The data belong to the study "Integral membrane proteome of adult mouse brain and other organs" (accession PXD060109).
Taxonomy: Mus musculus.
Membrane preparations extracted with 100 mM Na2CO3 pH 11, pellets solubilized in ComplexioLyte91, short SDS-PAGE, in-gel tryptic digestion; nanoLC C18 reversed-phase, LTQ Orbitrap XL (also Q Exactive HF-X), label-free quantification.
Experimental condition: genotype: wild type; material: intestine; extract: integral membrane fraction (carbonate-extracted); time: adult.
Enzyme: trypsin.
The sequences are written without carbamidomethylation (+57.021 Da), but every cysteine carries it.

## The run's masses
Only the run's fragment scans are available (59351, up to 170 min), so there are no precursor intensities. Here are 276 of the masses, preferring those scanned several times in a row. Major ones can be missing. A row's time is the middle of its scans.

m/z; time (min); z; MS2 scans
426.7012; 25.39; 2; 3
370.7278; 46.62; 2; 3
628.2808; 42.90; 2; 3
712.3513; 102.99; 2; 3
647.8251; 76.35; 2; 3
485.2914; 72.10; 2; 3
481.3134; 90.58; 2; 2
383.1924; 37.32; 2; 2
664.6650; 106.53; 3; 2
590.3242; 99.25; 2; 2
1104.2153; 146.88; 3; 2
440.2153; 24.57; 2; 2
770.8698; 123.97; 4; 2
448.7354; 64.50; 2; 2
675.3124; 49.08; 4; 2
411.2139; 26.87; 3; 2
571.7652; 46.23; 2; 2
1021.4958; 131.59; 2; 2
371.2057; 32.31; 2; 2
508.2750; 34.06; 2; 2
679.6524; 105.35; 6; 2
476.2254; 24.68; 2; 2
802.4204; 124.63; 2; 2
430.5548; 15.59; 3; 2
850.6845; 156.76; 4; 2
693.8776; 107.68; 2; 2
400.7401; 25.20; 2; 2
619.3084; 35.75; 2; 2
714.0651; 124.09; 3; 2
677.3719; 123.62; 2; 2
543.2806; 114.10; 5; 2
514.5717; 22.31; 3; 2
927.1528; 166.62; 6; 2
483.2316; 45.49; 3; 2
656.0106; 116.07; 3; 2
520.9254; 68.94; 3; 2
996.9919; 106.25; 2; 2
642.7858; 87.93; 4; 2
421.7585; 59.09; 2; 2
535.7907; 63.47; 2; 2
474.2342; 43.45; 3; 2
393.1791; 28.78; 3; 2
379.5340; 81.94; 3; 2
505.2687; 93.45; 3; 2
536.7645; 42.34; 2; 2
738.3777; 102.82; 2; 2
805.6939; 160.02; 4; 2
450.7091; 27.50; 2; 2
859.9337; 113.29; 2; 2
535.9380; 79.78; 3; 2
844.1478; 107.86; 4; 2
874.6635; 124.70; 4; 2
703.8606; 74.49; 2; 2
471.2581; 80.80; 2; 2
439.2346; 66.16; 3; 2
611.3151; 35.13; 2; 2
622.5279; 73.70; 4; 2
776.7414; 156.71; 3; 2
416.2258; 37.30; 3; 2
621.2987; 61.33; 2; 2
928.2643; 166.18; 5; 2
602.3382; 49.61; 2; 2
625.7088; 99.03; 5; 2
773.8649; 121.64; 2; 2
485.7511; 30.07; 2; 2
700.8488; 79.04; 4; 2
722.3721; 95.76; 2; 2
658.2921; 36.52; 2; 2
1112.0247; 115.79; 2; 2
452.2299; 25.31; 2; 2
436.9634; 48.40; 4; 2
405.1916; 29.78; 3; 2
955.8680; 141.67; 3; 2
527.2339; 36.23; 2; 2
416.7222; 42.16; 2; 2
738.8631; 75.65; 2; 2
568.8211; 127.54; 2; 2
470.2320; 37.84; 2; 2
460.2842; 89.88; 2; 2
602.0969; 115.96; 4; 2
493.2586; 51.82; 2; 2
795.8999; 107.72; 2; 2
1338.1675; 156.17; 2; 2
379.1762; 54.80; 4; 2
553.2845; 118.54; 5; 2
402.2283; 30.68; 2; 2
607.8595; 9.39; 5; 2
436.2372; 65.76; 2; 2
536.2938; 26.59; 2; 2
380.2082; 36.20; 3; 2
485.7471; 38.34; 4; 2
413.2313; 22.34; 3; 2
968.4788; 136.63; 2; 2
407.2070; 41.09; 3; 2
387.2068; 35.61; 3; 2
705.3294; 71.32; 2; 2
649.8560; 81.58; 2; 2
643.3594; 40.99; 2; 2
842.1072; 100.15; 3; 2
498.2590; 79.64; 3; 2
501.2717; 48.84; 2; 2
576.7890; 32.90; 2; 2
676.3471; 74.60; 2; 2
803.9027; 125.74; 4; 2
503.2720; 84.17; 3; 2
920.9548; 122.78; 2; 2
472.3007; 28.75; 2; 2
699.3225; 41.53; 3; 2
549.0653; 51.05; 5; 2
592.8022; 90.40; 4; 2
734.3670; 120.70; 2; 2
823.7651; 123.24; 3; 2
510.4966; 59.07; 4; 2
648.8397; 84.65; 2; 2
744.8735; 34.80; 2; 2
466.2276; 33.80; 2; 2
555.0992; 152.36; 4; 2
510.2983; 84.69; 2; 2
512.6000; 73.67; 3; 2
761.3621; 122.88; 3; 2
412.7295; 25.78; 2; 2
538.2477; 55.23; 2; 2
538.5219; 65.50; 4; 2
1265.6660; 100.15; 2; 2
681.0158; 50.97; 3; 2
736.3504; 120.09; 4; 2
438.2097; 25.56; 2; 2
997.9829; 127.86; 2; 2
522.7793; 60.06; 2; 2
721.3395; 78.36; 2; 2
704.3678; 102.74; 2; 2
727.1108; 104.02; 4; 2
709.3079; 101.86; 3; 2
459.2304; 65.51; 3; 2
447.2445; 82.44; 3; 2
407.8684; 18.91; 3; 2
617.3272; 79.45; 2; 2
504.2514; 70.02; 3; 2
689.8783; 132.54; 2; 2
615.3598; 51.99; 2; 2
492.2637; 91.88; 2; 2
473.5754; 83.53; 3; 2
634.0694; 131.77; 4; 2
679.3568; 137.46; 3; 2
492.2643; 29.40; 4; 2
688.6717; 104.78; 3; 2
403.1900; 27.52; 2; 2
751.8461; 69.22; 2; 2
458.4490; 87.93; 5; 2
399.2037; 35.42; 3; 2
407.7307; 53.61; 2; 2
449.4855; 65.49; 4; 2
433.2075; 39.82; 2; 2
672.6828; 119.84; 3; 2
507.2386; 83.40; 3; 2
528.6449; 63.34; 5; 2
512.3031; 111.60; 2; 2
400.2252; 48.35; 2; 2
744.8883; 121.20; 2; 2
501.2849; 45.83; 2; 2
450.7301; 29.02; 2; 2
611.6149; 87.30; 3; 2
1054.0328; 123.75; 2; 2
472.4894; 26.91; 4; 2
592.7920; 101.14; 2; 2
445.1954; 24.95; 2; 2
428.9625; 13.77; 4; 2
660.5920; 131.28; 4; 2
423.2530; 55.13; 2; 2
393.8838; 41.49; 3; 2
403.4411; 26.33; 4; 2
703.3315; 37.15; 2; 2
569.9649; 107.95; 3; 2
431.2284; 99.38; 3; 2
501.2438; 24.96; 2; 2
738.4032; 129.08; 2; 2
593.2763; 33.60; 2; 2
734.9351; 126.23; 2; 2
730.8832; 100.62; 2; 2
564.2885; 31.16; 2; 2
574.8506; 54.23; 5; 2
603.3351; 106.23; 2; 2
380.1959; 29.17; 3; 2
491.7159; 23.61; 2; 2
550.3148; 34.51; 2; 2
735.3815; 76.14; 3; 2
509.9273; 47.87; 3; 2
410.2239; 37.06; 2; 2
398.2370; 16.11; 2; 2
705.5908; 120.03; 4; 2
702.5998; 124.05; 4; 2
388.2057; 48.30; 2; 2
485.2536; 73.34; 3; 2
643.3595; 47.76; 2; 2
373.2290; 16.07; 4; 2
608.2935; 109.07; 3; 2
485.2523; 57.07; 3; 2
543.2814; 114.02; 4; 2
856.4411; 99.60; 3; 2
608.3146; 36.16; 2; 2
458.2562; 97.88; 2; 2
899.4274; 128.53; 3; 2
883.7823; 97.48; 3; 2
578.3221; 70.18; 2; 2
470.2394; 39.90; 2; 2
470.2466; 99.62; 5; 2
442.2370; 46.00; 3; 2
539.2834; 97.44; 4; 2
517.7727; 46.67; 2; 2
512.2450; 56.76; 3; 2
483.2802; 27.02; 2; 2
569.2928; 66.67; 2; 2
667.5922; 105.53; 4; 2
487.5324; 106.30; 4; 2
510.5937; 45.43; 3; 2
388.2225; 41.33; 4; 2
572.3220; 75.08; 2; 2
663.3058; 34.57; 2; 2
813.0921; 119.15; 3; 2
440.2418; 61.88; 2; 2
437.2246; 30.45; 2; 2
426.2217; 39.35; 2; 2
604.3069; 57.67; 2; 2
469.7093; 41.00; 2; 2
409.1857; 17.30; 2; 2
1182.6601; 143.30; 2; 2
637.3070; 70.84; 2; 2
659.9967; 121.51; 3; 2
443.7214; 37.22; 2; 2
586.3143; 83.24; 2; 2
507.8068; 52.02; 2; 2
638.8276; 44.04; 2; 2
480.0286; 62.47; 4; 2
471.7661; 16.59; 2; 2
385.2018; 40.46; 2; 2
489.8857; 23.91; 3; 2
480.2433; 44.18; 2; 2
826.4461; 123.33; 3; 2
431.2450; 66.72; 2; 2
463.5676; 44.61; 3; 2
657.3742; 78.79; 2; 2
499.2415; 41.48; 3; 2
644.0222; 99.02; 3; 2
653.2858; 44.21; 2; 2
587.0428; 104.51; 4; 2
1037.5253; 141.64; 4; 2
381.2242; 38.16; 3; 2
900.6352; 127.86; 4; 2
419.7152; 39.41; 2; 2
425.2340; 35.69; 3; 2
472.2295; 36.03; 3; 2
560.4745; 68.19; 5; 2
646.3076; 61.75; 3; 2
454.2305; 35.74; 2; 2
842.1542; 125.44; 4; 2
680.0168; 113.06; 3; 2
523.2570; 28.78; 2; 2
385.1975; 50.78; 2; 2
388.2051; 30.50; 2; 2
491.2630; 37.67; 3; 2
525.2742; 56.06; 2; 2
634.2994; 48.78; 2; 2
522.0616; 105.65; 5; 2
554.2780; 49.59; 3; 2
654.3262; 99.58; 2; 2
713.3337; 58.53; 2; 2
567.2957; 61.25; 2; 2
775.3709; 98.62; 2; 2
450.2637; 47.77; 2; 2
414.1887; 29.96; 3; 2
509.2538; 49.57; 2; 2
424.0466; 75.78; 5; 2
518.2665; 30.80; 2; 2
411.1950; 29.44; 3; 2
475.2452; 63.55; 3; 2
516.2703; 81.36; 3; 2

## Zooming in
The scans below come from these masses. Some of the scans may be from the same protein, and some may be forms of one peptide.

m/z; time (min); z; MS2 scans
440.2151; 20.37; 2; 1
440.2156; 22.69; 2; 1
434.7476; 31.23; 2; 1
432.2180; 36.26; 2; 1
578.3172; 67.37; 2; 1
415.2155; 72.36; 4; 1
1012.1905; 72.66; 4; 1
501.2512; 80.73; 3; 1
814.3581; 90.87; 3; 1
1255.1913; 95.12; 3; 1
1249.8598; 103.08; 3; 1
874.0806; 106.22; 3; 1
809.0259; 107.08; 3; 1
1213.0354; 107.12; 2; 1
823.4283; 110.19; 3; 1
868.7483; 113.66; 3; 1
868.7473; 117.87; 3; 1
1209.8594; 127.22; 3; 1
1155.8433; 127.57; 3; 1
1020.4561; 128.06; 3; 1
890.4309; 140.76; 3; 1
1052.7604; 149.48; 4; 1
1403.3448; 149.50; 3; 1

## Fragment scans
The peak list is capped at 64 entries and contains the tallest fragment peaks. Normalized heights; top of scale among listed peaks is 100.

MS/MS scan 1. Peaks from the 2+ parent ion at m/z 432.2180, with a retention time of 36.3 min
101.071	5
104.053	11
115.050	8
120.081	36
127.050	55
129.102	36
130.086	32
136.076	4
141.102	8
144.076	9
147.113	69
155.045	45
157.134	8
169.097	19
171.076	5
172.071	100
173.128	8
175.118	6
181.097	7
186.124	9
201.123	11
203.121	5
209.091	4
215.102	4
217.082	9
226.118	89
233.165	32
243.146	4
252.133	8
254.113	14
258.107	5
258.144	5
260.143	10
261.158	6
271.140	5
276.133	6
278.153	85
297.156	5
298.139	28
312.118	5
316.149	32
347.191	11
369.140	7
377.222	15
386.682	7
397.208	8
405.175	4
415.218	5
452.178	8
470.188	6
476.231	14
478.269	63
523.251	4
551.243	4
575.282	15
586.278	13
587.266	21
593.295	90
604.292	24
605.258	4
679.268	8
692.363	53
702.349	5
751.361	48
Ion assignments: 147.113: y1, 278.153: y2, 377.222: y3, 478.269: y4, 593.295: y5, 692.363: y6, 172.071: b2, 271.140: b3, 586.278: b6, 129.102: y1-H2O, 130.086: y1-NH3, 260.143: y2-H2O, 575.282: y5-H2O, 155.045: b2-NH3, 254.113: b3-NH3, 369.140: b4-NH3, 470.188: b5-NH3, 144.076: a2, 243.146: a3, 173.128: int TV-CO, 201.123: int TV, 215.102: int VD, 217.082: int DT, 298.139: int VDT-H2O, 316.149: int VDT, 415.218: int VDTV, 104.053: imm(M)
First choice: GNVDTVMK (confidence 99%)
Protein: Ectonucleotide pyrophosphatase/phosphodiesterase family member 7 (Enpp7, Q3TIW9)

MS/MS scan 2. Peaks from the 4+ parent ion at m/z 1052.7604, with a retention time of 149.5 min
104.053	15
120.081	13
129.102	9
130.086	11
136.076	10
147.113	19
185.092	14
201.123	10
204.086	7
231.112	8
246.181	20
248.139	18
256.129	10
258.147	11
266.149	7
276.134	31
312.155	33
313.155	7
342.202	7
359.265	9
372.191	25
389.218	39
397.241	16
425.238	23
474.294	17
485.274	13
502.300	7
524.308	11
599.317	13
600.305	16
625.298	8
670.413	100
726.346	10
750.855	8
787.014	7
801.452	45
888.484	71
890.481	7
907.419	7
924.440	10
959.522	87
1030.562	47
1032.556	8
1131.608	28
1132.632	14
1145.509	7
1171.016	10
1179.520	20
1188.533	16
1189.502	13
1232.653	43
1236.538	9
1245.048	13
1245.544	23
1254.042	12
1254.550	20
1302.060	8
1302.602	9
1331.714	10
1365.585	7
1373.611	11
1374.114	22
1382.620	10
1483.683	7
Ion assignments: 147.113: y1, 246.181: y2, 359.265: y3, 474.294: y4, 670.413: y6, 801.452: y7, 888.484: y8, 959.522: y9, 1030.562: y10, 1131.608: y11, 1232.653: y12, 1331.714: y13, 276.134: b2, 389.218: b3, 502.300: b4, 924.440: b8, 1188.533: b20++, 1254.042: b21++, 1382.620: b24++, 129.102: y1-H2O, 130.086: y1-NH3, 372.191: b3-NH3, 485.274: b4-NH3, 599.317: b5-H2O, 600.305: b5-NH3, 907.419: b8-NH3, 1483.683: b13-NH3, 1179.520: b20-H2O++, 1245.048: b21-H2O++, 1373.611: b24-H2O++, 248.139: a2, 201.123: int IS, 312.155: int PVD, 342.202: int LLD, 425.238: int PVDI, 524.308: int PVDIV, 104.053: imm(M), 120.081: imm(F), 136.076: imm(Y), 1245.544: b21-H2O++ iso1, 1254.550: b21++ iso1, 1374.114: b24-H2O++ iso1
First choice: QFLLDSGYFSDNILCHFCASMISGLVTTAASMPVDIVK (confidence 99%)
Protein: Mitochondrial 2-oxoglutarate/malate carrier protein (Slc25a11, Q9CR62)

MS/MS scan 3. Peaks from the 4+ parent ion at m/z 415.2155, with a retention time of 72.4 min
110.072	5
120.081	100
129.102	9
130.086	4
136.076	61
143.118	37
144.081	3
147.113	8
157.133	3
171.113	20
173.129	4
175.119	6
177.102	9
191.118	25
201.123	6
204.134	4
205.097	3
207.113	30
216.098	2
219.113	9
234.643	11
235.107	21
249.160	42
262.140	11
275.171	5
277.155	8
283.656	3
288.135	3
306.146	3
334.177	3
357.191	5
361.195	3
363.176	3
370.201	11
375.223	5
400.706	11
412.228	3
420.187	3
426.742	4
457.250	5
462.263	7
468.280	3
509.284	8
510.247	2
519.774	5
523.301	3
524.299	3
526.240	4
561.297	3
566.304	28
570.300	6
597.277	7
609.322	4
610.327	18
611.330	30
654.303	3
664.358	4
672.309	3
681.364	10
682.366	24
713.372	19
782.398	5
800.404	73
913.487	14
Ion assignments: 175.119: y1, 468.280: y3, 234.643: y3++, 682.366: y5, 370.201: y6++, 426.742: y7++, 462.263: y8++, 519.774: y9++, 570.300: y10++, 205.097: b2, 420.187: b4, 664.358: y5-H2O, 361.195: y6-H2O++, 561.297: y10-H2O++, 177.102: a2, 110.072: imm(H), 120.081: imm(F)
First choice: GFNTVTDAIGVDHRR (confidence 99%)
Protein: Dihydroorotate dehydrogenase (quinone), mitochondrial (Dhodh, O35435)

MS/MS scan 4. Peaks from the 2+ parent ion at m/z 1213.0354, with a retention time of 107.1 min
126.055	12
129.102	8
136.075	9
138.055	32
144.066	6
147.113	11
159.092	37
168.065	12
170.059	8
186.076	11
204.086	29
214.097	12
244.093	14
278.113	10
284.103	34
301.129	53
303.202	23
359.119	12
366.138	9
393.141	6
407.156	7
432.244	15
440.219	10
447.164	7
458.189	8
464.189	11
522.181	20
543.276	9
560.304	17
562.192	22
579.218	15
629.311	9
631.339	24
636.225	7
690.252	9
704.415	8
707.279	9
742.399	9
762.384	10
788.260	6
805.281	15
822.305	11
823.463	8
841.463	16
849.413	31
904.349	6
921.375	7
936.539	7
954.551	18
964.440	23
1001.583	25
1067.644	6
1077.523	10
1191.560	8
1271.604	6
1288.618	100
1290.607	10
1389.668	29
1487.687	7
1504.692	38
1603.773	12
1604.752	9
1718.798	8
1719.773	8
Ion assignments: 147.113: y1, 303.202: y3, 432.244: y4, 560.304: y5, 631.339: y6, 762.384: y7, 849.413: y8, 964.440: y9, 1077.523: y10, 1191.560: y11, 1288.618: y12, 1389.668: y13, 1504.692: y14, 1603.773: y15, 1718.798: y16, 301.129: b2, 464.189: b3, 579.218: b4, 707.279: b5, 822.305: b6, 921.375: b7, 129.102: y1-H2O, 543.276: y5-NH3, 1271.604: y12-NH3, 284.103: b2-NH3, 447.164: b3-NH3, 562.192: b4-NH3, 690.252: b5-NH3, 805.281: b6-NH3, 904.349: b7-NH3, 244.093: int DQ, 278.113: int NY, 359.119: int DQD, 393.141: int NYD, 407.156: int YDQ, 458.189: int DQDV, 522.181: int YDQD, 136.075: imm(Y), 159.092: imm(W)
First choice: WNYDQDVDTPNLDSMAQEGVK (confidence 99%)
Protein: Ectonucleotide pyrophosphatase/phosphodiesterase family member 7 (Enpp7, Q3TIW9)

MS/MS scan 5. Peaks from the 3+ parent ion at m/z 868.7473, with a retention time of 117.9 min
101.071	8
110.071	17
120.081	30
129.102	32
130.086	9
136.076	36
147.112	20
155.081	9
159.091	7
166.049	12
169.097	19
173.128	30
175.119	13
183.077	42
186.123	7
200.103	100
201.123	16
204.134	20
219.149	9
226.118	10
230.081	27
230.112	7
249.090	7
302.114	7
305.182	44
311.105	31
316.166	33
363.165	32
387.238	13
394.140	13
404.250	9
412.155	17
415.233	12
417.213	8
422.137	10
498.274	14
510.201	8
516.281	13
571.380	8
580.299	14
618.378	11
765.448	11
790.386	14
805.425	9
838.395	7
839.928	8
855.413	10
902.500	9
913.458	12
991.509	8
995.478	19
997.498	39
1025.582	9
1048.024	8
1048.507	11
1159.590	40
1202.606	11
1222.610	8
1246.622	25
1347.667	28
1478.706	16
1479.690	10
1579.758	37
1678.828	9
Ion assignments: 147.112: y1, 204.134: y2, 305.182: y3, 404.250: y4, 618.378: y6, 765.448: y7, 902.500: y8, 1159.590: y10, 580.299: y10++, 1246.622: y11, 1347.667: y12, 1478.706: y13, 1579.758: y14, 790.386: y14++, 1678.828: y15, 839.928: y15++, 913.458: y16++, 997.498: y18++, 1048.024: y19++, 200.103: b2, 363.165: b3, 510.201: b4, 129.102: y1-H2O, 130.086: y1-NH3, 186.123: y2-H2O, 183.077: b2-NH3, 169.097: int PA, 173.128: int VT-CO, 201.123: int VT, 249.090: int M[+15.9949]T, 311.105: int YM[+15.9949], 316.166: int PAF, 394.140: int YM[+15.9949]T-H2O, 412.155: int YM[+15.9949]T, 415.233: int PAFV, 417.213: int TPAF, 516.281: int PAFVT, 101.071: imm(Q), 110.071: imm(H), 120.081: imm(F), 136.076: imm(Y)
First choice: AQYM[+15.9949]TPAFVTMTSPCHFTLVTGK (confidence 99%)
Protein: Ectonucleotide pyrophosphatase/phosphodiesterase family member 7 (Enpp7, Q3TIW9)

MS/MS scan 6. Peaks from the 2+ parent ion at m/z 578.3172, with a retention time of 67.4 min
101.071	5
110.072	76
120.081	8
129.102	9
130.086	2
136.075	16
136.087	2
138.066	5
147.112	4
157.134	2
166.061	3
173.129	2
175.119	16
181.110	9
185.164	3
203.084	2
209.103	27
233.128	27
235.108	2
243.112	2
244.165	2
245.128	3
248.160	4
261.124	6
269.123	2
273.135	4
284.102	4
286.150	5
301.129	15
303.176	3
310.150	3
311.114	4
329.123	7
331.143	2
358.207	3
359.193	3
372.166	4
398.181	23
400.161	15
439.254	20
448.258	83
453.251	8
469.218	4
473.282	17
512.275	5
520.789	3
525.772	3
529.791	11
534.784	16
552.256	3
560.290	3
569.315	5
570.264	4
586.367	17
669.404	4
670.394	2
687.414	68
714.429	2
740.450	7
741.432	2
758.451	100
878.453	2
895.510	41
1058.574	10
Ion assignments: 175.119: y1, 303.176: y2, 473.282: y4, 586.367: y5, 687.414: y6, 758.451: y7, 895.510: y8, 448.258: y8++, 1058.574: y9, 529.791: y9++, 261.124: b2, 398.181: b3, 469.218: b4, 570.264: b5, 286.150: y2-NH3, 669.404: y6-H2O, 741.432: y7-NH3, 439.254: y8-H2O++, 520.789: y9-H2O++, 243.112: b2-H2O, 552.256: b5-H2O, 233.128: a2, 569.315: prec-H2O++, 181.110: int HA-CO, 209.103: int HA, 273.135: int YH-CO, 301.129: int YH, 310.150: int HAT, 372.166: int YHA, 101.071: imm(Q), 110.072: imm(H), 136.075: imm(Y)
First choice: PYHATLGIQR (confidence 99%)
Protein: Ectonucleotide pyrophosphatase/phosphodiesterase family member 7 (Enpp7, Q3TIW9)

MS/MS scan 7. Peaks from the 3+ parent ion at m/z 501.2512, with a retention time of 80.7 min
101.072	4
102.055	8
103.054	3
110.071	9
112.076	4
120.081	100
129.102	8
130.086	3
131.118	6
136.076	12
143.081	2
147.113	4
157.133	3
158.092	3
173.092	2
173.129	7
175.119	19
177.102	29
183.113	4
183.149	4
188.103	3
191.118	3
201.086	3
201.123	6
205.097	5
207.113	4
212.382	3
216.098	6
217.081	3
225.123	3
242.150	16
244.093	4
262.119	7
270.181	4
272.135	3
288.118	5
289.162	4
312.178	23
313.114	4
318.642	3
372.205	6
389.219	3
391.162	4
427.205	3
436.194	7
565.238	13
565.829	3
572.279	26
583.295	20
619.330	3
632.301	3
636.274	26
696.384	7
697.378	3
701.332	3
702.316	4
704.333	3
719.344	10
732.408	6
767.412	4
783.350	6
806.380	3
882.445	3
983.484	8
Against scan 3, this peptide measures about 156.10 Da lighter. Shared peaks include scan 3's b2 and y1. Moved by the same mass: that scan's y3 to 312.178 (y2 here).
Ion assignments: 175.119: y1, 312.178: y2, 427.205: y3, 583.295: y5, 696.384: y6, 767.412: y7, 882.445: y8, 983.484: y9, 205.097: b2, 806.380: b8, 158.092: y1-NH3, 177.102: a2, 173.129: int TV-CO, 183.113: int TV-H2O, 188.103: int NT-CO, 201.123: int TV, 216.098: int NT, 217.081: int TD, 262.119: int FN, 270.181: int IGV, 288.118: int TDA, 110.071: imm(H), 120.081: imm(F)
First choice: GFNTVTDAIGVDHR (confidence 99%)
Protein: Dihydroorotate dehydrogenase (quinone), mitochondrial (Dhodh, O35435)
Probably mixed in: IQFNESFAEM[+15.9949]NR [z=3] - 242.150: b2, 289.162: y2, 389.219: b3, 436.194: y3, 565.238: y4, 632.301: b5, 636.274: y5, 783.350: y6

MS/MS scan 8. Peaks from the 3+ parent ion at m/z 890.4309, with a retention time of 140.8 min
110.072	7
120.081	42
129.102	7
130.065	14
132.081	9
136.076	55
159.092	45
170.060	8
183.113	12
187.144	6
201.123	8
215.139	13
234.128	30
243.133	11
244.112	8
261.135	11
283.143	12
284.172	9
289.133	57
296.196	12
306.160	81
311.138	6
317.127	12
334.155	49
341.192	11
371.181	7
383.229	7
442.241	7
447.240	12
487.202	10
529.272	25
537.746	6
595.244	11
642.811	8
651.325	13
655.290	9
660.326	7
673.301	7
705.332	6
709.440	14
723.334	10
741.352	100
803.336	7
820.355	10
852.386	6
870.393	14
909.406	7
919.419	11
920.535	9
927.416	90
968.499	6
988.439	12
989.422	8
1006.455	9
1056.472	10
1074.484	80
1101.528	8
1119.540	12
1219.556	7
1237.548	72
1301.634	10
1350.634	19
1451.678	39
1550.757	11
Ion assignments: 284.172: y2, 341.192: y3, 442.241: y4, 529.272: y5, 741.352: y7, 371.181: y7++, 870.393: y8, 927.416: y9, 1074.484: y10, 537.746: y10++, 1237.548: y11, 1350.634: y12, 1451.678: y13, 1550.757: y14, 334.155: b2, 447.240: b3, 705.332: b5, 820.355: b6, 919.419: b7, 1006.455: b8, 1119.540: b9, 129.102: y1-H2O, 723.334: y7-H2O, 852.386: y8-H2O, 909.406: y9-H2O, 1056.472: y10-H2O, 988.439: b8-H2O, 1101.528: b9-H2O, 1301.634: b11-H2O, 306.160: a2, 183.113: int SL-H2O, 187.144: int TL-CO, 201.123: int SL, 215.139: int TL, 243.133: int LE, 283.143: int YF-CO, 311.138: int YF, 487.202: int LEED, 595.244: int PDSTGH, 110.072: imm(H), 120.081: imm(F), 136.076: imm(Y), 159.092: imm(W)
First choice: WFLEEDVSLVTLYFGEPDSTGHK (confidence 99%)
Protein: Ectonucleotide pyrophosphatase/phosphodiesterase family member 7 (Enpp7, Q3TIW9)

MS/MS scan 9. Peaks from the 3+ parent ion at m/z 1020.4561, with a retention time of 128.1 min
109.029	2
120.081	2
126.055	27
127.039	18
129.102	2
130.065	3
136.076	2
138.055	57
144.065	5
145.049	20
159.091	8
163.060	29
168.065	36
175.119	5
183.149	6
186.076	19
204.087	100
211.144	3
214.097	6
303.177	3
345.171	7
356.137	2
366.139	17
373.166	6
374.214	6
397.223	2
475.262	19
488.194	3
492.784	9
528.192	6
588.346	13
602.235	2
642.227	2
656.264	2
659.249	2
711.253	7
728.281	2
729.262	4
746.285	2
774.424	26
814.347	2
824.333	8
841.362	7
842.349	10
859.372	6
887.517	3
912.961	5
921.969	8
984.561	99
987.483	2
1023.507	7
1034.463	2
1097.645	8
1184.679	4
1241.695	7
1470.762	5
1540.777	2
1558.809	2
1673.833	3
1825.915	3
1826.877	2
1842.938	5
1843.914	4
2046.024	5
Ion assignments: 175.119: y1, 303.177: y2, 374.214: y3, 475.262: y4, 588.346: y5, 774.424: y6, 887.517: y7, 984.561: y8, 492.784: y8++, 1097.645: y9, 1184.679: y10, 1241.695: y11, 1470.762: y13, 373.166: b2, 488.194: b3, 602.235: b4, 659.249: b5, 746.285: b6, 859.372: b7, 642.227: b5-NH3, 728.281: b6-H2O, 729.262: b6-NH3, 841.362: b7-H2O, 842.349: b7-NH3, 345.171: a2, 138.055: ox HexNAc fragment, 144.065: ox HexNAc fragment, 168.065: ox HexNAc-2H2O, 186.076: ox HexNAc-H2O, 204.087: ox HexNAc, 366.139: ox HexHexNAc, 528.192: ox Hex2HexNAc, 921.969: Y0++, 1023.507: Y1++, 1842.938: Y0, 2046.024: Y1, 183.149: int IP-CO, 211.144: int IP, 397.223: int PIW, 159.091: imm(W)
First choice: WWDN[+1216.4229]GSIPIWITAQR (confidence 90%)
Protein: Ectonucleotide pyrophosphatase/phosphodiesterase family member 7 (Enpp7, Q3TIW9)

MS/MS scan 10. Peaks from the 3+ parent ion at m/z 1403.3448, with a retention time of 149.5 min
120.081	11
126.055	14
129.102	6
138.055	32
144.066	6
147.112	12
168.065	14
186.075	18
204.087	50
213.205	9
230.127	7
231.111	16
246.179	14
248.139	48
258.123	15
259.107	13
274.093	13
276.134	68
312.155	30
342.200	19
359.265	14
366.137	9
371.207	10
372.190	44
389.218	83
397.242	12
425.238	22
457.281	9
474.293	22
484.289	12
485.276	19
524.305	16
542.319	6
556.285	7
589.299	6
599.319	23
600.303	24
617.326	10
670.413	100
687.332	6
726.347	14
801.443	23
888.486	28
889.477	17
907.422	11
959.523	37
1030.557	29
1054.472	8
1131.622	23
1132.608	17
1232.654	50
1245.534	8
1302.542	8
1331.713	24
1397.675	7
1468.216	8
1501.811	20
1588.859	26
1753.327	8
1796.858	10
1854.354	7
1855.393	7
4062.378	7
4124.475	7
Same neutral mass as scan 2, in a different charge state and at about the same time. Shared peaks include that scan's y4, y6, y7, y8, y9, y10, y12 and y13.
Ion assignments: 147.112: y1, 246.179: y2, 359.265: y3, 474.293: y4, 670.413: y6, 801.443: y7, 888.486: y8, 959.523: y9, 1030.557: y10, 1232.654: y12, 1331.713: y13, 1501.811: y15, 1588.859: y16, 1468.216: y27++, 276.134: b2, 389.218: b3, 617.326: b5, 129.102: y1-H2O, 258.123: b2-H2O, 259.107: b2-NH3, 371.207: b3-H2O, 372.190: b3-NH3, 484.289: b4-H2O, 485.276: b4-NH3, 599.319: b5-H2O, 600.303: b5-NH3, 687.332: b6-NH3, 907.422: b8-NH3, 1054.472: b9-NH3, 1245.534: b21-NH3++, 248.139: a2, 1397.675: prec-NH3+++, 312.155: int PVD, 342.200: int LLD, 425.238: int PVDI, 524.305: int PVDIV, 120.081: imm(F)
First choice: QFLLDSGYFSDNILCHFCASMISGLVTTAASMPVDIVK (confidence 90%)
Protein: Mitochondrial 2-oxoglutarate/malate carrier protein (Slc25a11, Q9CR62)

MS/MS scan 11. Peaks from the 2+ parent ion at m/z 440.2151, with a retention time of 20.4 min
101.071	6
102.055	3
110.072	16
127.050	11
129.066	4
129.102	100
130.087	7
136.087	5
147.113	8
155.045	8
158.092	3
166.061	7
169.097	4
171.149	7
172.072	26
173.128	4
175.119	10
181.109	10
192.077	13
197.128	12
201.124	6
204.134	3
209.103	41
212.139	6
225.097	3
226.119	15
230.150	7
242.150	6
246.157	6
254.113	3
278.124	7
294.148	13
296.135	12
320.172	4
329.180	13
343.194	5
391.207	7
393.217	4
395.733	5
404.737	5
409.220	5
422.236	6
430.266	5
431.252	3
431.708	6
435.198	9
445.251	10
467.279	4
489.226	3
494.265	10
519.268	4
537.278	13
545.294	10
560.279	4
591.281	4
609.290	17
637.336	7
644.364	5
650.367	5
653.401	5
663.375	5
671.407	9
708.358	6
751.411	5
Compared with scan 1, the neutral mass is about 15.99 Da heavier. Shared peaks include that scan's b2 and y1. Moved by the same mass: that scan's y2 to 294.148, y3 to 393.217, y4 to 494.265, y5 to 609.290, y6 to 708.358.
Ion assignments: 147.113: y1, 294.148: y2, 393.217: y3, 494.265: y4, 609.290: y5, 708.358: y6, 172.072: b2, 129.102: y1-H2O, 130.087: y1-NH3, 230.150: y2-CH4SO, 430.266: y4-CH4SO, 545.294: y5-CH4SO, 591.281: y5-H2O, 644.364: y6-CH4SO, 155.045: b2-NH3, 254.113: b3-NH3, 431.708: prec-NH3++
First choice: GNVDTVM[+15.9949]K (confidence 99%)
Protein: Ectonucleotide pyrophosphatase/phosphodiesterase family member 7 (Enpp7, Q3TIW9)

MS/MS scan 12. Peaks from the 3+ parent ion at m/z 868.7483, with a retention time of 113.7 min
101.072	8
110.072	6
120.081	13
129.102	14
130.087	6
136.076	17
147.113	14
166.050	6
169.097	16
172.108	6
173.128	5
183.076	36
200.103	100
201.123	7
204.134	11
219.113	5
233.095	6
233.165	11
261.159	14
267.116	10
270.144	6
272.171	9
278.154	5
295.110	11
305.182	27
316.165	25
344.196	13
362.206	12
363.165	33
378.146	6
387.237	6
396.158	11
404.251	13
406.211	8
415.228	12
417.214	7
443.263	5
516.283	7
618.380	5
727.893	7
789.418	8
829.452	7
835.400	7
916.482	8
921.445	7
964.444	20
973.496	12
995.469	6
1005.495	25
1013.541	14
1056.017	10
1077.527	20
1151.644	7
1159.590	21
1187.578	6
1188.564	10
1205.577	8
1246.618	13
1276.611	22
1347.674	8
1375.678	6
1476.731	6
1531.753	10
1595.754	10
Same precursor as scan 5, but 4 min earlier. A modification may sit on another residue here, which would move the fragments between the two sites. Shared peaks include scan 5's y1, y2, y3, y4, y6, y10, y11 and y12.
Ion assignments: 147.113: y1, 204.134: y2, 305.182: y3, 404.251: y4, 618.380: y6, 1159.590: y10, 1246.618: y11, 1347.674: y12, 1595.754: y14, 921.445: y16++, 1005.495: y18++, 1056.017: y19++, 200.103: b2, 363.165: b3, 129.102: y1-H2O, 130.087: y1-NH3, 1531.753: y14-CH4SO, 973.496: y18-CH4SO++, 183.076: b2-NH3, 172.108: a2, 169.097: int PA, 173.128: int VT-CO, 201.123: int VT, 219.113: int AF, 233.095: int MT, 267.116: int YM-CO, 270.144: int TPA, 295.110: int YM, 316.165: int PAF, 344.196: int FTL-H2O, 362.206: int FTL, 378.146: int YMT-H2O, 396.158: int YMT, 417.214: int TPAF, 516.283: int PAFVT, 101.072: imm(Q), 110.072: imm(H), 120.081: imm(F), 136.076: imm(Y)
First choice: AQYMTPAFVTM[+15.9949]TSPCHFTLVTGK (confidence 99%)
Protein: Ectonucleotide pyrophosphatase/phosphodiesterase family member 7 (Enpp7, Q3TIW9)

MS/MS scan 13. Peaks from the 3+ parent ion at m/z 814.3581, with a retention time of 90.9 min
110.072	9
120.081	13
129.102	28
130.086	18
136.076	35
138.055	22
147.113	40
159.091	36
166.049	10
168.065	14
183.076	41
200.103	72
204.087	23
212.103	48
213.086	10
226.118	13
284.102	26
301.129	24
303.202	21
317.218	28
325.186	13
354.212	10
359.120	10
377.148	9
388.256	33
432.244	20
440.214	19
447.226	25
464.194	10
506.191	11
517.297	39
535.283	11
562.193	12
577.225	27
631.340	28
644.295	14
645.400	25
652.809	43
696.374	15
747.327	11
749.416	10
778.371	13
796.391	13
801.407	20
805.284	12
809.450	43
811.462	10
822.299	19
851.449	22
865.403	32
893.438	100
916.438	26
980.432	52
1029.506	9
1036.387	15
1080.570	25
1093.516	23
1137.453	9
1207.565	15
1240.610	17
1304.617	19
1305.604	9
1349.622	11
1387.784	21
Relative to scan 4, this peptide measures about 16.00 Da heavier. Recurring here: scan 4's b2, b3, b6, y1, y3, y4 and y6. Moved by the same mass: that scan's y7 to 778.371, y8 to 865.403, y9 to 980.432, y10 to 1093.516, y11 to 1207.565.
Ion assignments: 147.113: y1, 303.202: y3, 432.244: y4, 631.340: y6, 778.371: y7, 865.403: y8, 980.432: y9, 1093.516: y10, 1207.565: y11, 1304.617: y12, 652.809: y12++, 301.129: b2, 464.194: b3, 822.299: b6, 1036.387: b8, 1137.453: b9, 129.102: y1-H2O, 130.086: y1-NH3, 801.407: y8-CH4SO, 916.438: y9-CH4SO, 1240.610: y12-CH4SO, 644.295: y12-NH3++, 284.102: b2-NH3, 562.193: b4-NH3, 805.284: b6-NH3, 325.186: int PNL, 359.120: int DQD, 440.214: int PNLD, 136.076: imm(Y), 159.091: imm(W)
First choice: WNYDQDVDTPNLDSM[+15.9949]AQEGVK (confidence 99%)
Protein: Ectonucleotide pyrophosphatase/phosphodiesterase family member 7 (Enpp7, Q3TIW9)

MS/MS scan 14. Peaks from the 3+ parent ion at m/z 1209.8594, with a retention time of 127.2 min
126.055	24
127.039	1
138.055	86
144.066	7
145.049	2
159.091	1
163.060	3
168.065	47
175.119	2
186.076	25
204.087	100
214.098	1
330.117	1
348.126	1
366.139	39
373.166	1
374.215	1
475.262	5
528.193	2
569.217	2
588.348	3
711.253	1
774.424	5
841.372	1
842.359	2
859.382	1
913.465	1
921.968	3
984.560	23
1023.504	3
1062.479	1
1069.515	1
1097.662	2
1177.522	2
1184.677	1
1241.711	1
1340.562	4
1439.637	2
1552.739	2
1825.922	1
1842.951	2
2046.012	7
Ion assignments: 175.119: y1, 374.215: y3, 475.262: y4, 588.348: y5, 774.424: y6, 984.560: y8, 1097.662: y9, 1184.677: y10, 1241.711: y11, 373.166: b2, 859.382: b7, 1069.515: b9, 841.372: b7-H2O, 842.359: b7-NH3, 138.055: ox HexNAc fragment, 144.066: ox HexNAc fragment, 168.065: ox HexNAc-2H2O, 186.076: ox HexNAc-H2O, 204.087: ox HexNAc, 366.139: ox HexHexNAc, 528.193: ox Hex2HexNAc, 921.968: Y0++, 1023.504: Y1++, 1842.951: Y0, 2046.012: Y1, 159.091: imm(W)
First choice: WWDN[+1784.6344]GSIPIWITAQR (confidence 90%)
Protein: Ectonucleotide pyrophosphatase/phosphodiesterase family member 7 (Enpp7, Q3TIW9)

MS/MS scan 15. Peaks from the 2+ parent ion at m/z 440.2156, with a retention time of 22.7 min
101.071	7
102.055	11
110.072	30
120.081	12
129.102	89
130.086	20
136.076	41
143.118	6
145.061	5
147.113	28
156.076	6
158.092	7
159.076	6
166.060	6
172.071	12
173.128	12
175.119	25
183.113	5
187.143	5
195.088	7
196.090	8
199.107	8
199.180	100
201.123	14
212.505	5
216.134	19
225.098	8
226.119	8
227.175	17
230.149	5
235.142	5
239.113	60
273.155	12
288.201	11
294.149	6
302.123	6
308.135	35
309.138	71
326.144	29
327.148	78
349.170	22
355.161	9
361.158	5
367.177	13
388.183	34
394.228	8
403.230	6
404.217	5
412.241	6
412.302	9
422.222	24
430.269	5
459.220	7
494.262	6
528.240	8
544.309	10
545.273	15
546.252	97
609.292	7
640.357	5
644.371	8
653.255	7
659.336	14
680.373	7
Same precursor as scan 11, but 2 min later. The peaks in common include scan 11's b2, y1, y2, y4 and y5.
Ion assignments: 147.113: y1, 294.149: y2, 494.262: y4, 609.292: y5, 172.071: b2, 129.102: y1-H2O, 130.086: y1-NH3, 230.149: y2-CH4SO, 430.269: y4-CH4SO
First choice: GNVDTVM[+15.9949]K (confidence 90%)
Protein: Ectonucleotide pyrophosphatase/phosphodiesterase family member 7 (Enpp7, Q3TIW9)

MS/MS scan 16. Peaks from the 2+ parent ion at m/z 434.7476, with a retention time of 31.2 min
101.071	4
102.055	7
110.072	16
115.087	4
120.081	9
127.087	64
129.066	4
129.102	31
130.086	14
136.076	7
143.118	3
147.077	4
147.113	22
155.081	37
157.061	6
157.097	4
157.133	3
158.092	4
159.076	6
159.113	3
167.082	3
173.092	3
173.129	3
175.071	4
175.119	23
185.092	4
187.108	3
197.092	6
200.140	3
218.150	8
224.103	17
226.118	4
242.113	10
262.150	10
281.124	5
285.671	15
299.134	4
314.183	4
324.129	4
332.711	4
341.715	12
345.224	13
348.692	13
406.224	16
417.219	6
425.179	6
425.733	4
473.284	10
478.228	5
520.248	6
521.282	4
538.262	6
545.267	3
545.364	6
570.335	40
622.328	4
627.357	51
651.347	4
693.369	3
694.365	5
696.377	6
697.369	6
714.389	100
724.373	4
Ion assignments: 147.113: y1, 218.150: y2, 545.364: y5, 341.715: y6++, 324.129: b3, 425.179: b4, 538.262: b5, 651.347: b6, 129.102: y1-H2O, 130.086: y1-NH3, 200.140: y2-H2O, 332.711: y6-H2O++, 520.248: b5-H2O, 159.076: a2, 110.072: imm(H)
First choice: DAHTIIAK (confidence 99%)
Protein: Choline transporter-like protein 3 (Slc44a3, Q921V7)
Probably mixed in: GPSGPQGIR [z=2] - 155.081: b2, 175.119: y1, 242.113: b3, 299.134: b4, 345.224: y3, 473.284: y4, 570.335: y5, 627.357: y6, 714.389: y7

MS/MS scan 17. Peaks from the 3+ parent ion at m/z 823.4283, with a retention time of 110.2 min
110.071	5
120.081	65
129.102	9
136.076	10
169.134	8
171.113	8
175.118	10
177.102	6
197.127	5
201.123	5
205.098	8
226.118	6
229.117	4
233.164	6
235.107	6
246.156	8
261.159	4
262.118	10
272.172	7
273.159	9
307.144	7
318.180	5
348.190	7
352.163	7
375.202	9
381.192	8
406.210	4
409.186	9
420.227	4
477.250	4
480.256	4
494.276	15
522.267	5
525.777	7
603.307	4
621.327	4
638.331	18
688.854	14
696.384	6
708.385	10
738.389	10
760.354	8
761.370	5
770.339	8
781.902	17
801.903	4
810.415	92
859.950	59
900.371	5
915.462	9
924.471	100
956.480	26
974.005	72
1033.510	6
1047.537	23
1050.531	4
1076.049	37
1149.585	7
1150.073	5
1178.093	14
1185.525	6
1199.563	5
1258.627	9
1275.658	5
Ion assignments: 175.118: y1, 272.172: y2, 696.384: y6, 477.250: y8++, 525.777: y9++, 1275.658: y11, 638.331: y11++, 688.854: y12++, 738.389: y13++, 781.902: y14++, 810.415: y15++, 859.950: y16++, 924.471: y17++, 974.005: y18++, 1047.537: y19++, 1076.049: y20++, 1149.585: y21++, 1178.093: y22++, 171.113: b2, 318.180: b3, 375.202: b4, 522.267: b5, 1033.510: y9-NH3, 1258.627: y11-NH3, 801.903: y15-NH3++, 915.462: y17-H2O++, 494.276: a5, 177.102: int GF-CO, 201.123: int VT, 205.098: int GF, 226.118: int PQ, 229.117: int VE, 262.118: int GFG, 352.163: int FGF, 409.186: int GFGF, 120.081: imm(F)
First choice: LGFGFVEVGSVTPQPQEGNPRPR (confidence 99%)
Protein: Dihydroorotate dehydrogenase (quinone), mitochondrial (Dhodh, O35435)

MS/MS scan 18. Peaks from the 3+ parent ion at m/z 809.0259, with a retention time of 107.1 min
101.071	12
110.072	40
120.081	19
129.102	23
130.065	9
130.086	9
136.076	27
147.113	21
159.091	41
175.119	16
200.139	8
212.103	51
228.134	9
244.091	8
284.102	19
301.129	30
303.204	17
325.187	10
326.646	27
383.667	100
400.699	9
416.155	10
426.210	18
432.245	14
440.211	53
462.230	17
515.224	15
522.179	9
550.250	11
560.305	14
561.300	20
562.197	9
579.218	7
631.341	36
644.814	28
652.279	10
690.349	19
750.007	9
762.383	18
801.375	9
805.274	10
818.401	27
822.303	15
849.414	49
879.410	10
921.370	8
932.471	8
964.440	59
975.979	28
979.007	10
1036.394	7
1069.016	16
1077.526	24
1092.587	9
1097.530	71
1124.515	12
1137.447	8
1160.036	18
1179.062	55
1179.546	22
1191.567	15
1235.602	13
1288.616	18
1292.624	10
The same neutral mass as scan 4, in a different charge state and at about the same time. Shared peaks include that scan's y5, y6, y7, y8, y9, y10, y11 and y12.
Ion assignments: 147.113: y1, 303.204: y3, 432.245: y4, 560.305: y5, 631.341: y6, 762.383: y7, 849.414: y8, 964.440: y9, 1077.526: y10, 1191.567: y11, 1288.616: y12, 644.814: y12++, 301.129: b2, 579.218: b4, 822.303: b6, 921.370: b7, 1036.394: b8, 1137.447: b9, 129.102: y1-H2O, 130.086: y1-NH3, 284.102: b2-NH3, 562.197: b4-NH3, 805.274: b6-NH3, 325.187: int PNL, 440.211: int PNLD, 101.071: imm(Q), 136.076: imm(Y), 159.091: imm(W)
First choice: WNYDQDVDTPNLDSMAQEGVK (confidence 99%)
Protein: Ectonucleotide pyrophosphatase/phosphodiesterase family member 7 (Enpp7, Q3TIW9)
Probably mixed in: HYDVHNLYGWSQTRPTYEAVQEVTGER [z=4] - 175.119: y1, 416.155: b3, 462.230: y4, 515.224: b4, 561.300: y5, 652.279: b5, 818.401: y7, 879.410: b7

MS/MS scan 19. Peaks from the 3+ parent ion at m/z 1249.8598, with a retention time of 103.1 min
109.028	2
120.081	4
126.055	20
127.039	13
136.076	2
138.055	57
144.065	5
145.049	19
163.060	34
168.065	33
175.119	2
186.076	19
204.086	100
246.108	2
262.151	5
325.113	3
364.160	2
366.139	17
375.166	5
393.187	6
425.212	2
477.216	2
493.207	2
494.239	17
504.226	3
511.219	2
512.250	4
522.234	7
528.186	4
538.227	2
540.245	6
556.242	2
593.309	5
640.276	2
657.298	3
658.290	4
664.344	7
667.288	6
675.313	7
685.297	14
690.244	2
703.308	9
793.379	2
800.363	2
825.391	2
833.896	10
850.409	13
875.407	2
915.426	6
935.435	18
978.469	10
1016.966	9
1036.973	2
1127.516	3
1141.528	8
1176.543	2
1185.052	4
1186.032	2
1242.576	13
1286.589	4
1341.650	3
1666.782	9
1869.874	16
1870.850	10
Ion assignments: 175.119: y1, 262.151: y2, 393.187: y3, 494.239: y4, 593.309: y5, 664.344: y6, 793.379: y7, 850.409: y8, 978.469: y9, 1141.528: y10, 1242.576: y11, 1341.650: y12, 1666.782: y16, 833.896: y16++, 915.426: y17++, 246.108: b3, 540.245: b5, 703.308: b6, 800.363: b7, 1127.516: b11, 477.216: y4-NH3, 825.391: y16-NH3++, 375.166: b4-H2O, 522.234: b5-H2O, 685.297: b6-H2O, 512.250: a5, 675.313: a6, 138.055: ox HexNAc fragment, 144.065: ox HexNAc fragment, 168.065: ox HexNAc-2H2O, 186.076: ox HexNAc-H2O, 204.086: ox HexNAc, 366.139: ox HexHexNAc, 1185.052: Y0++, 1286.589: Y1++, 425.212: int PGGNV, 120.081: imm(F), 136.076: imm(Y)
First choice: TGSFFYPGGN[+1378.4757]VTYQGEAVTMSR (confidence 90%)
Protein: Ectonucleotide pyrophosphatase/phosphodiesterase family member 7 (Enpp7, Q3TIW9)

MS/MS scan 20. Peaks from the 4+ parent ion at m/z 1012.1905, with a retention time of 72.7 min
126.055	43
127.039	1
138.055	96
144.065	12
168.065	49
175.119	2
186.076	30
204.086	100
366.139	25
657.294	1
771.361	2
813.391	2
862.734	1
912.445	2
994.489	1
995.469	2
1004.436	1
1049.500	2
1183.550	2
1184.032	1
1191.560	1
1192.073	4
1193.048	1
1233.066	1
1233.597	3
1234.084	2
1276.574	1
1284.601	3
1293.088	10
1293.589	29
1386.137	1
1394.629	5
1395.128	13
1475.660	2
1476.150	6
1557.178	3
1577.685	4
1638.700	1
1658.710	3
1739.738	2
Ion assignments: 175.119: y1, 657.294: b5, 813.391: b7, 912.445: b8, 1049.500: b9, 1004.436: b17++, 1276.574: b11-H2O, 995.469: b17-H2O++, 138.055: ox HexNAc fragment, 144.065: ox HexNAc fragment, 168.065: ox HexNAc-2H2O, 186.076: ox HexNAc-H2O, 204.086: ox HexNAc, 366.139: ox HexHexNAc, 1191.560: Y0++, 1293.088: Y1++, 1394.629: Y2++, 1475.660: Y3++, 1293.589: Y1++ iso1, 1395.128: Y2++ iso1
First choice: YIENHGVVHNMFYN[+1663.6082]TTSTVR (confidence 90%)
Protein: Ectonucleotide pyrophosphatase/phosphodiesterase family member 7 (Enpp7, Q3TIW9)

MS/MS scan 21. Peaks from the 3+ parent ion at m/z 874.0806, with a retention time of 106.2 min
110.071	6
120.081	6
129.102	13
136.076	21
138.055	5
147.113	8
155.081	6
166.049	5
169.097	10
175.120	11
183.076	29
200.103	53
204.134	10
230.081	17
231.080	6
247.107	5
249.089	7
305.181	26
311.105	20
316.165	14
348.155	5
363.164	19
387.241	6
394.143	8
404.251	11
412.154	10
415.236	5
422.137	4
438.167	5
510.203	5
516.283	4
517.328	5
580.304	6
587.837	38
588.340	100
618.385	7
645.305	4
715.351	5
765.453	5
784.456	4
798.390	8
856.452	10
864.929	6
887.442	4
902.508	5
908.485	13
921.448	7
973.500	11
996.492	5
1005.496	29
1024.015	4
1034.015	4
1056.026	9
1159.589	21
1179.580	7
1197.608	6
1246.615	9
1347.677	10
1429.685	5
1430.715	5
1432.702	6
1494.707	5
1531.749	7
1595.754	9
Compared with scan 12, this peptide measures about 16.00 Da heavier. Recurring here: scan 12's y6, y10, y11, y12, y14, y16++, y18++ and y19++.
Ion assignments: 147.113: y1, 204.134: y2, 305.181: y3, 404.251: y4, 517.328: y5, 618.385: y6, 765.453: y7, 902.508: y8, 1159.589: y10, 580.304: y10++, 1246.615: y11, 1347.677: y12, 1494.707: y13, 1595.754: y14, 798.390: y14++, 921.448: y16++, 1005.496: y18++, 1056.026: y19++, 200.103: b2, 363.164: b3, 510.203: b4, 129.102: y1-H2O, 1430.715: y13-CH4SO, 1531.749: y14-CH4SO, 973.500: y18-CH4SO++, 996.492: y18-H2O++, 1024.015: y19-CH4SO++, 183.076: b2-NH3, 169.097: int PA, 231.080: int M[+15.9949]T-H2O, 249.089: int M[+15.9949]T, 311.105: int YM[+15.9949], 316.165: int PAF, 394.143: int YM[+15.9949]T-H2O, 412.154: int YM[+15.9949]T, 415.236: int PAFV, 516.283: int PAFVT, 110.071: imm(H), 120.081: imm(F), 136.076: imm(Y)
First choice: AQYM[+15.9949]TPAFVTM[+15.9949]TSPCHFTLVTGK (confidence 99%)
Protein: Ectonucleotide pyrophosphatase/phosphodiesterase family member 7 (Enpp7, Q3TIW9)

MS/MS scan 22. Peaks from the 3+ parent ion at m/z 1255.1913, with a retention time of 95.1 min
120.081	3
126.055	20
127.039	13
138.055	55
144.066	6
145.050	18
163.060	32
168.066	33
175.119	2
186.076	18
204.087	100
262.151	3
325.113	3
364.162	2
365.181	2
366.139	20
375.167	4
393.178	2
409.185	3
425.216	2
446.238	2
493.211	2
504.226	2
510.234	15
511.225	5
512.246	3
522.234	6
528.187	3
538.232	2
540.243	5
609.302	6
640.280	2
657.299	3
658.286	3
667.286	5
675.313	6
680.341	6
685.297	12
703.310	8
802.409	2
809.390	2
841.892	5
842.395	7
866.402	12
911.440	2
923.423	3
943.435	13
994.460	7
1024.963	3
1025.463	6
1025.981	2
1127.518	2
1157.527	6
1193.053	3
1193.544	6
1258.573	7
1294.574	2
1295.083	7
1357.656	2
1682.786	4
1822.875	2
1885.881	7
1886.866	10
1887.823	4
Ion assignments: 175.119: y1, 262.151: y2, 409.185: y3, 510.234: y4, 609.302: y5, 680.341: y6, 809.390: y7, 866.402: y8, 994.460: y9, 1157.527: y10, 1258.573: y11, 1357.656: y12, 1682.786: y16, 841.892: y16++, 923.423: y17++, 393.178: b4, 540.243: b5, 703.310: b6, 1127.518: b11, 446.238: y4-CH4SO, 493.211: y4-NH3, 802.409: y8-CH4SO, 375.167: b4-H2O, 522.234: b5-H2O, 685.297: b6-H2O, 365.181: a4, 512.246: a5, 675.313: a6, 138.055: ox HexNAc fragment, 144.066: ox HexNAc fragment, 168.066: ox HexNAc-2H2O, 186.076: ox HexNAc-H2O, 204.087: ox HexNAc, 366.139: ox HexHexNAc, 528.187: ox Hex2HexNAc, 1193.053: Y0++, 1294.574: Y1++, 425.216: int PGGNV, 120.081: imm(F), 842.395: y16++ iso1, 1193.544: Y0++ iso1, 1295.083: Y1++ iso1
First choice: TGSFFYPGGN[+1378.4757]VTYQGEAVTM[+15.9949]SR (confidence 90%)
Protein: Ectonucleotide pyrophosphatase/phosphodiesterase family member 7 (Enpp7, Q3TIW9)

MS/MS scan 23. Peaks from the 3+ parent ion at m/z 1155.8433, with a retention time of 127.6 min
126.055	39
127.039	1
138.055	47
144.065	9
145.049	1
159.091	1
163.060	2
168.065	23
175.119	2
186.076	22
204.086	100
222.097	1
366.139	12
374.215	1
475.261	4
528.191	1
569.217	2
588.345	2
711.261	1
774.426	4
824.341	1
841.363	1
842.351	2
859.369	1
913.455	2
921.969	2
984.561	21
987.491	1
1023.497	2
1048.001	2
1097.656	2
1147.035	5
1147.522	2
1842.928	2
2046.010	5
Ion assignments: 175.119: y1, 374.215: y3, 475.261: y4, 588.345: y5, 774.426: y6, 984.561: y8, 1097.656: y9, 859.369: b7, 841.363: b7-H2O, 842.351: b7-NH3, 138.055: ox HexNAc fragment, 144.065: ox HexNAc fragment, 168.065: ox HexNAc-2H2O, 186.076: ox HexNAc-H2O, 204.086: ox HexNAc, 366.139: ox HexHexNAc, 528.191: ox Hex2HexNAc, 921.969: Y0++, 1023.497: Y1++, 1842.928: Y0, 2046.010: Y1, 159.091: imm(W)
First choice: WWDN[+1622.5816]GSIPIWITAQR (confidence 90%)
Protein: Ectonucleotide pyrophosphatase/phosphodiesterase family member 7 (Enpp7, Q3TIW9)

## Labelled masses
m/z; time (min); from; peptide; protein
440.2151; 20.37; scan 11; GNVDTVM[+15.9949]K; Enpp7
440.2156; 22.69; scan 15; GNVDTVM[+15.9949]K; Enpp7
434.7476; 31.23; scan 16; DAHTIIAK; Slc44a3
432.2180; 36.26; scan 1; GNVDTVMK; Enpp7
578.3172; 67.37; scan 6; PYHATLGIQR; Enpp7
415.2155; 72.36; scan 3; GFNTVTDAIGVDHRR; Dhodh
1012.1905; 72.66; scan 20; YIENHGVVHNMFYN[+1663.6082]TTSTVR; Enpp7
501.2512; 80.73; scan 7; GFNTVTDAIGVDHR; Dhodh
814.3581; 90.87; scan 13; WNYDQDVDTPNLDSM[+15.9949]AQEGVK; Enpp7
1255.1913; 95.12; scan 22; TGSFFYPGGN[+1378.4757]VTYQGEAVTM[+15.9949]SR; Enpp7
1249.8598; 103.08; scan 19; TGSFFYPGGN[+1378.4757]VTYQGEAVTMSR; Enpp7
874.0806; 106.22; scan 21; AQYM[+15.9949]TPAFVTM[+15.9949]TSPCHFTLVTGK; Enpp7
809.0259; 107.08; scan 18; WNYDQDVDTPNLDSMAQEGVK; Enpp7
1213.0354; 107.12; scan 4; WNYDQDVDTPNLDSMAQEGVK; Enpp7
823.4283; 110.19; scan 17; LGFGFVEVGSVTPQPQEGNPRPR; Dhodh
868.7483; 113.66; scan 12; AQYMTPAFVTM[+15.9949]TSPCHFTLVTGK; Enpp7
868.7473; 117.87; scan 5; AQYM[+15.9949]TPAFVTMTSPCHFTLVTGK; Enpp7
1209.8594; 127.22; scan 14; WWDN[+1784.6344]GSIPIWITAQR; Enpp7
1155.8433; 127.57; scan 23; WWDN[+1622.5816]GSIPIWITAQR; Enpp7
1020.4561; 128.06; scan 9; WWDN[+1216.4229]GSIPIWITAQR; Enpp7
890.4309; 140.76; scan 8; WFLEEDVSLVTLYFGEPDSTGHK; Enpp7
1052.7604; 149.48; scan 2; QFLLDSGYFSDNILCHFCASMISGLVTTAASMPVDIVK; Slc25a11
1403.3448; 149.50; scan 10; QFLLDSGYFSDNILCHFCASMISGLVTTAASMPVDIVK; Slc25a11

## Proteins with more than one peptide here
- Scans 1, 4, 5, 6, 8, 9, 11, 12, 13, 14, 15, 18, 19, 20, 21, 22 and 23: 8 peptides of Ectonucleotide pyrophosphatase/phosphodiesterase family member 7 (Enpp7, Q3TIW9). These scans cover residues 40-103, 105-129, 134-155 and 171-201 of its 439 residues.
- Scans 3, 7 and 17: 3 peptides of Dihydroorotate dehydrogenase (quinone), mitochondrial (Dhodh, O35435). These scans cover residues 110-132 and 381-395 of its 395 residues.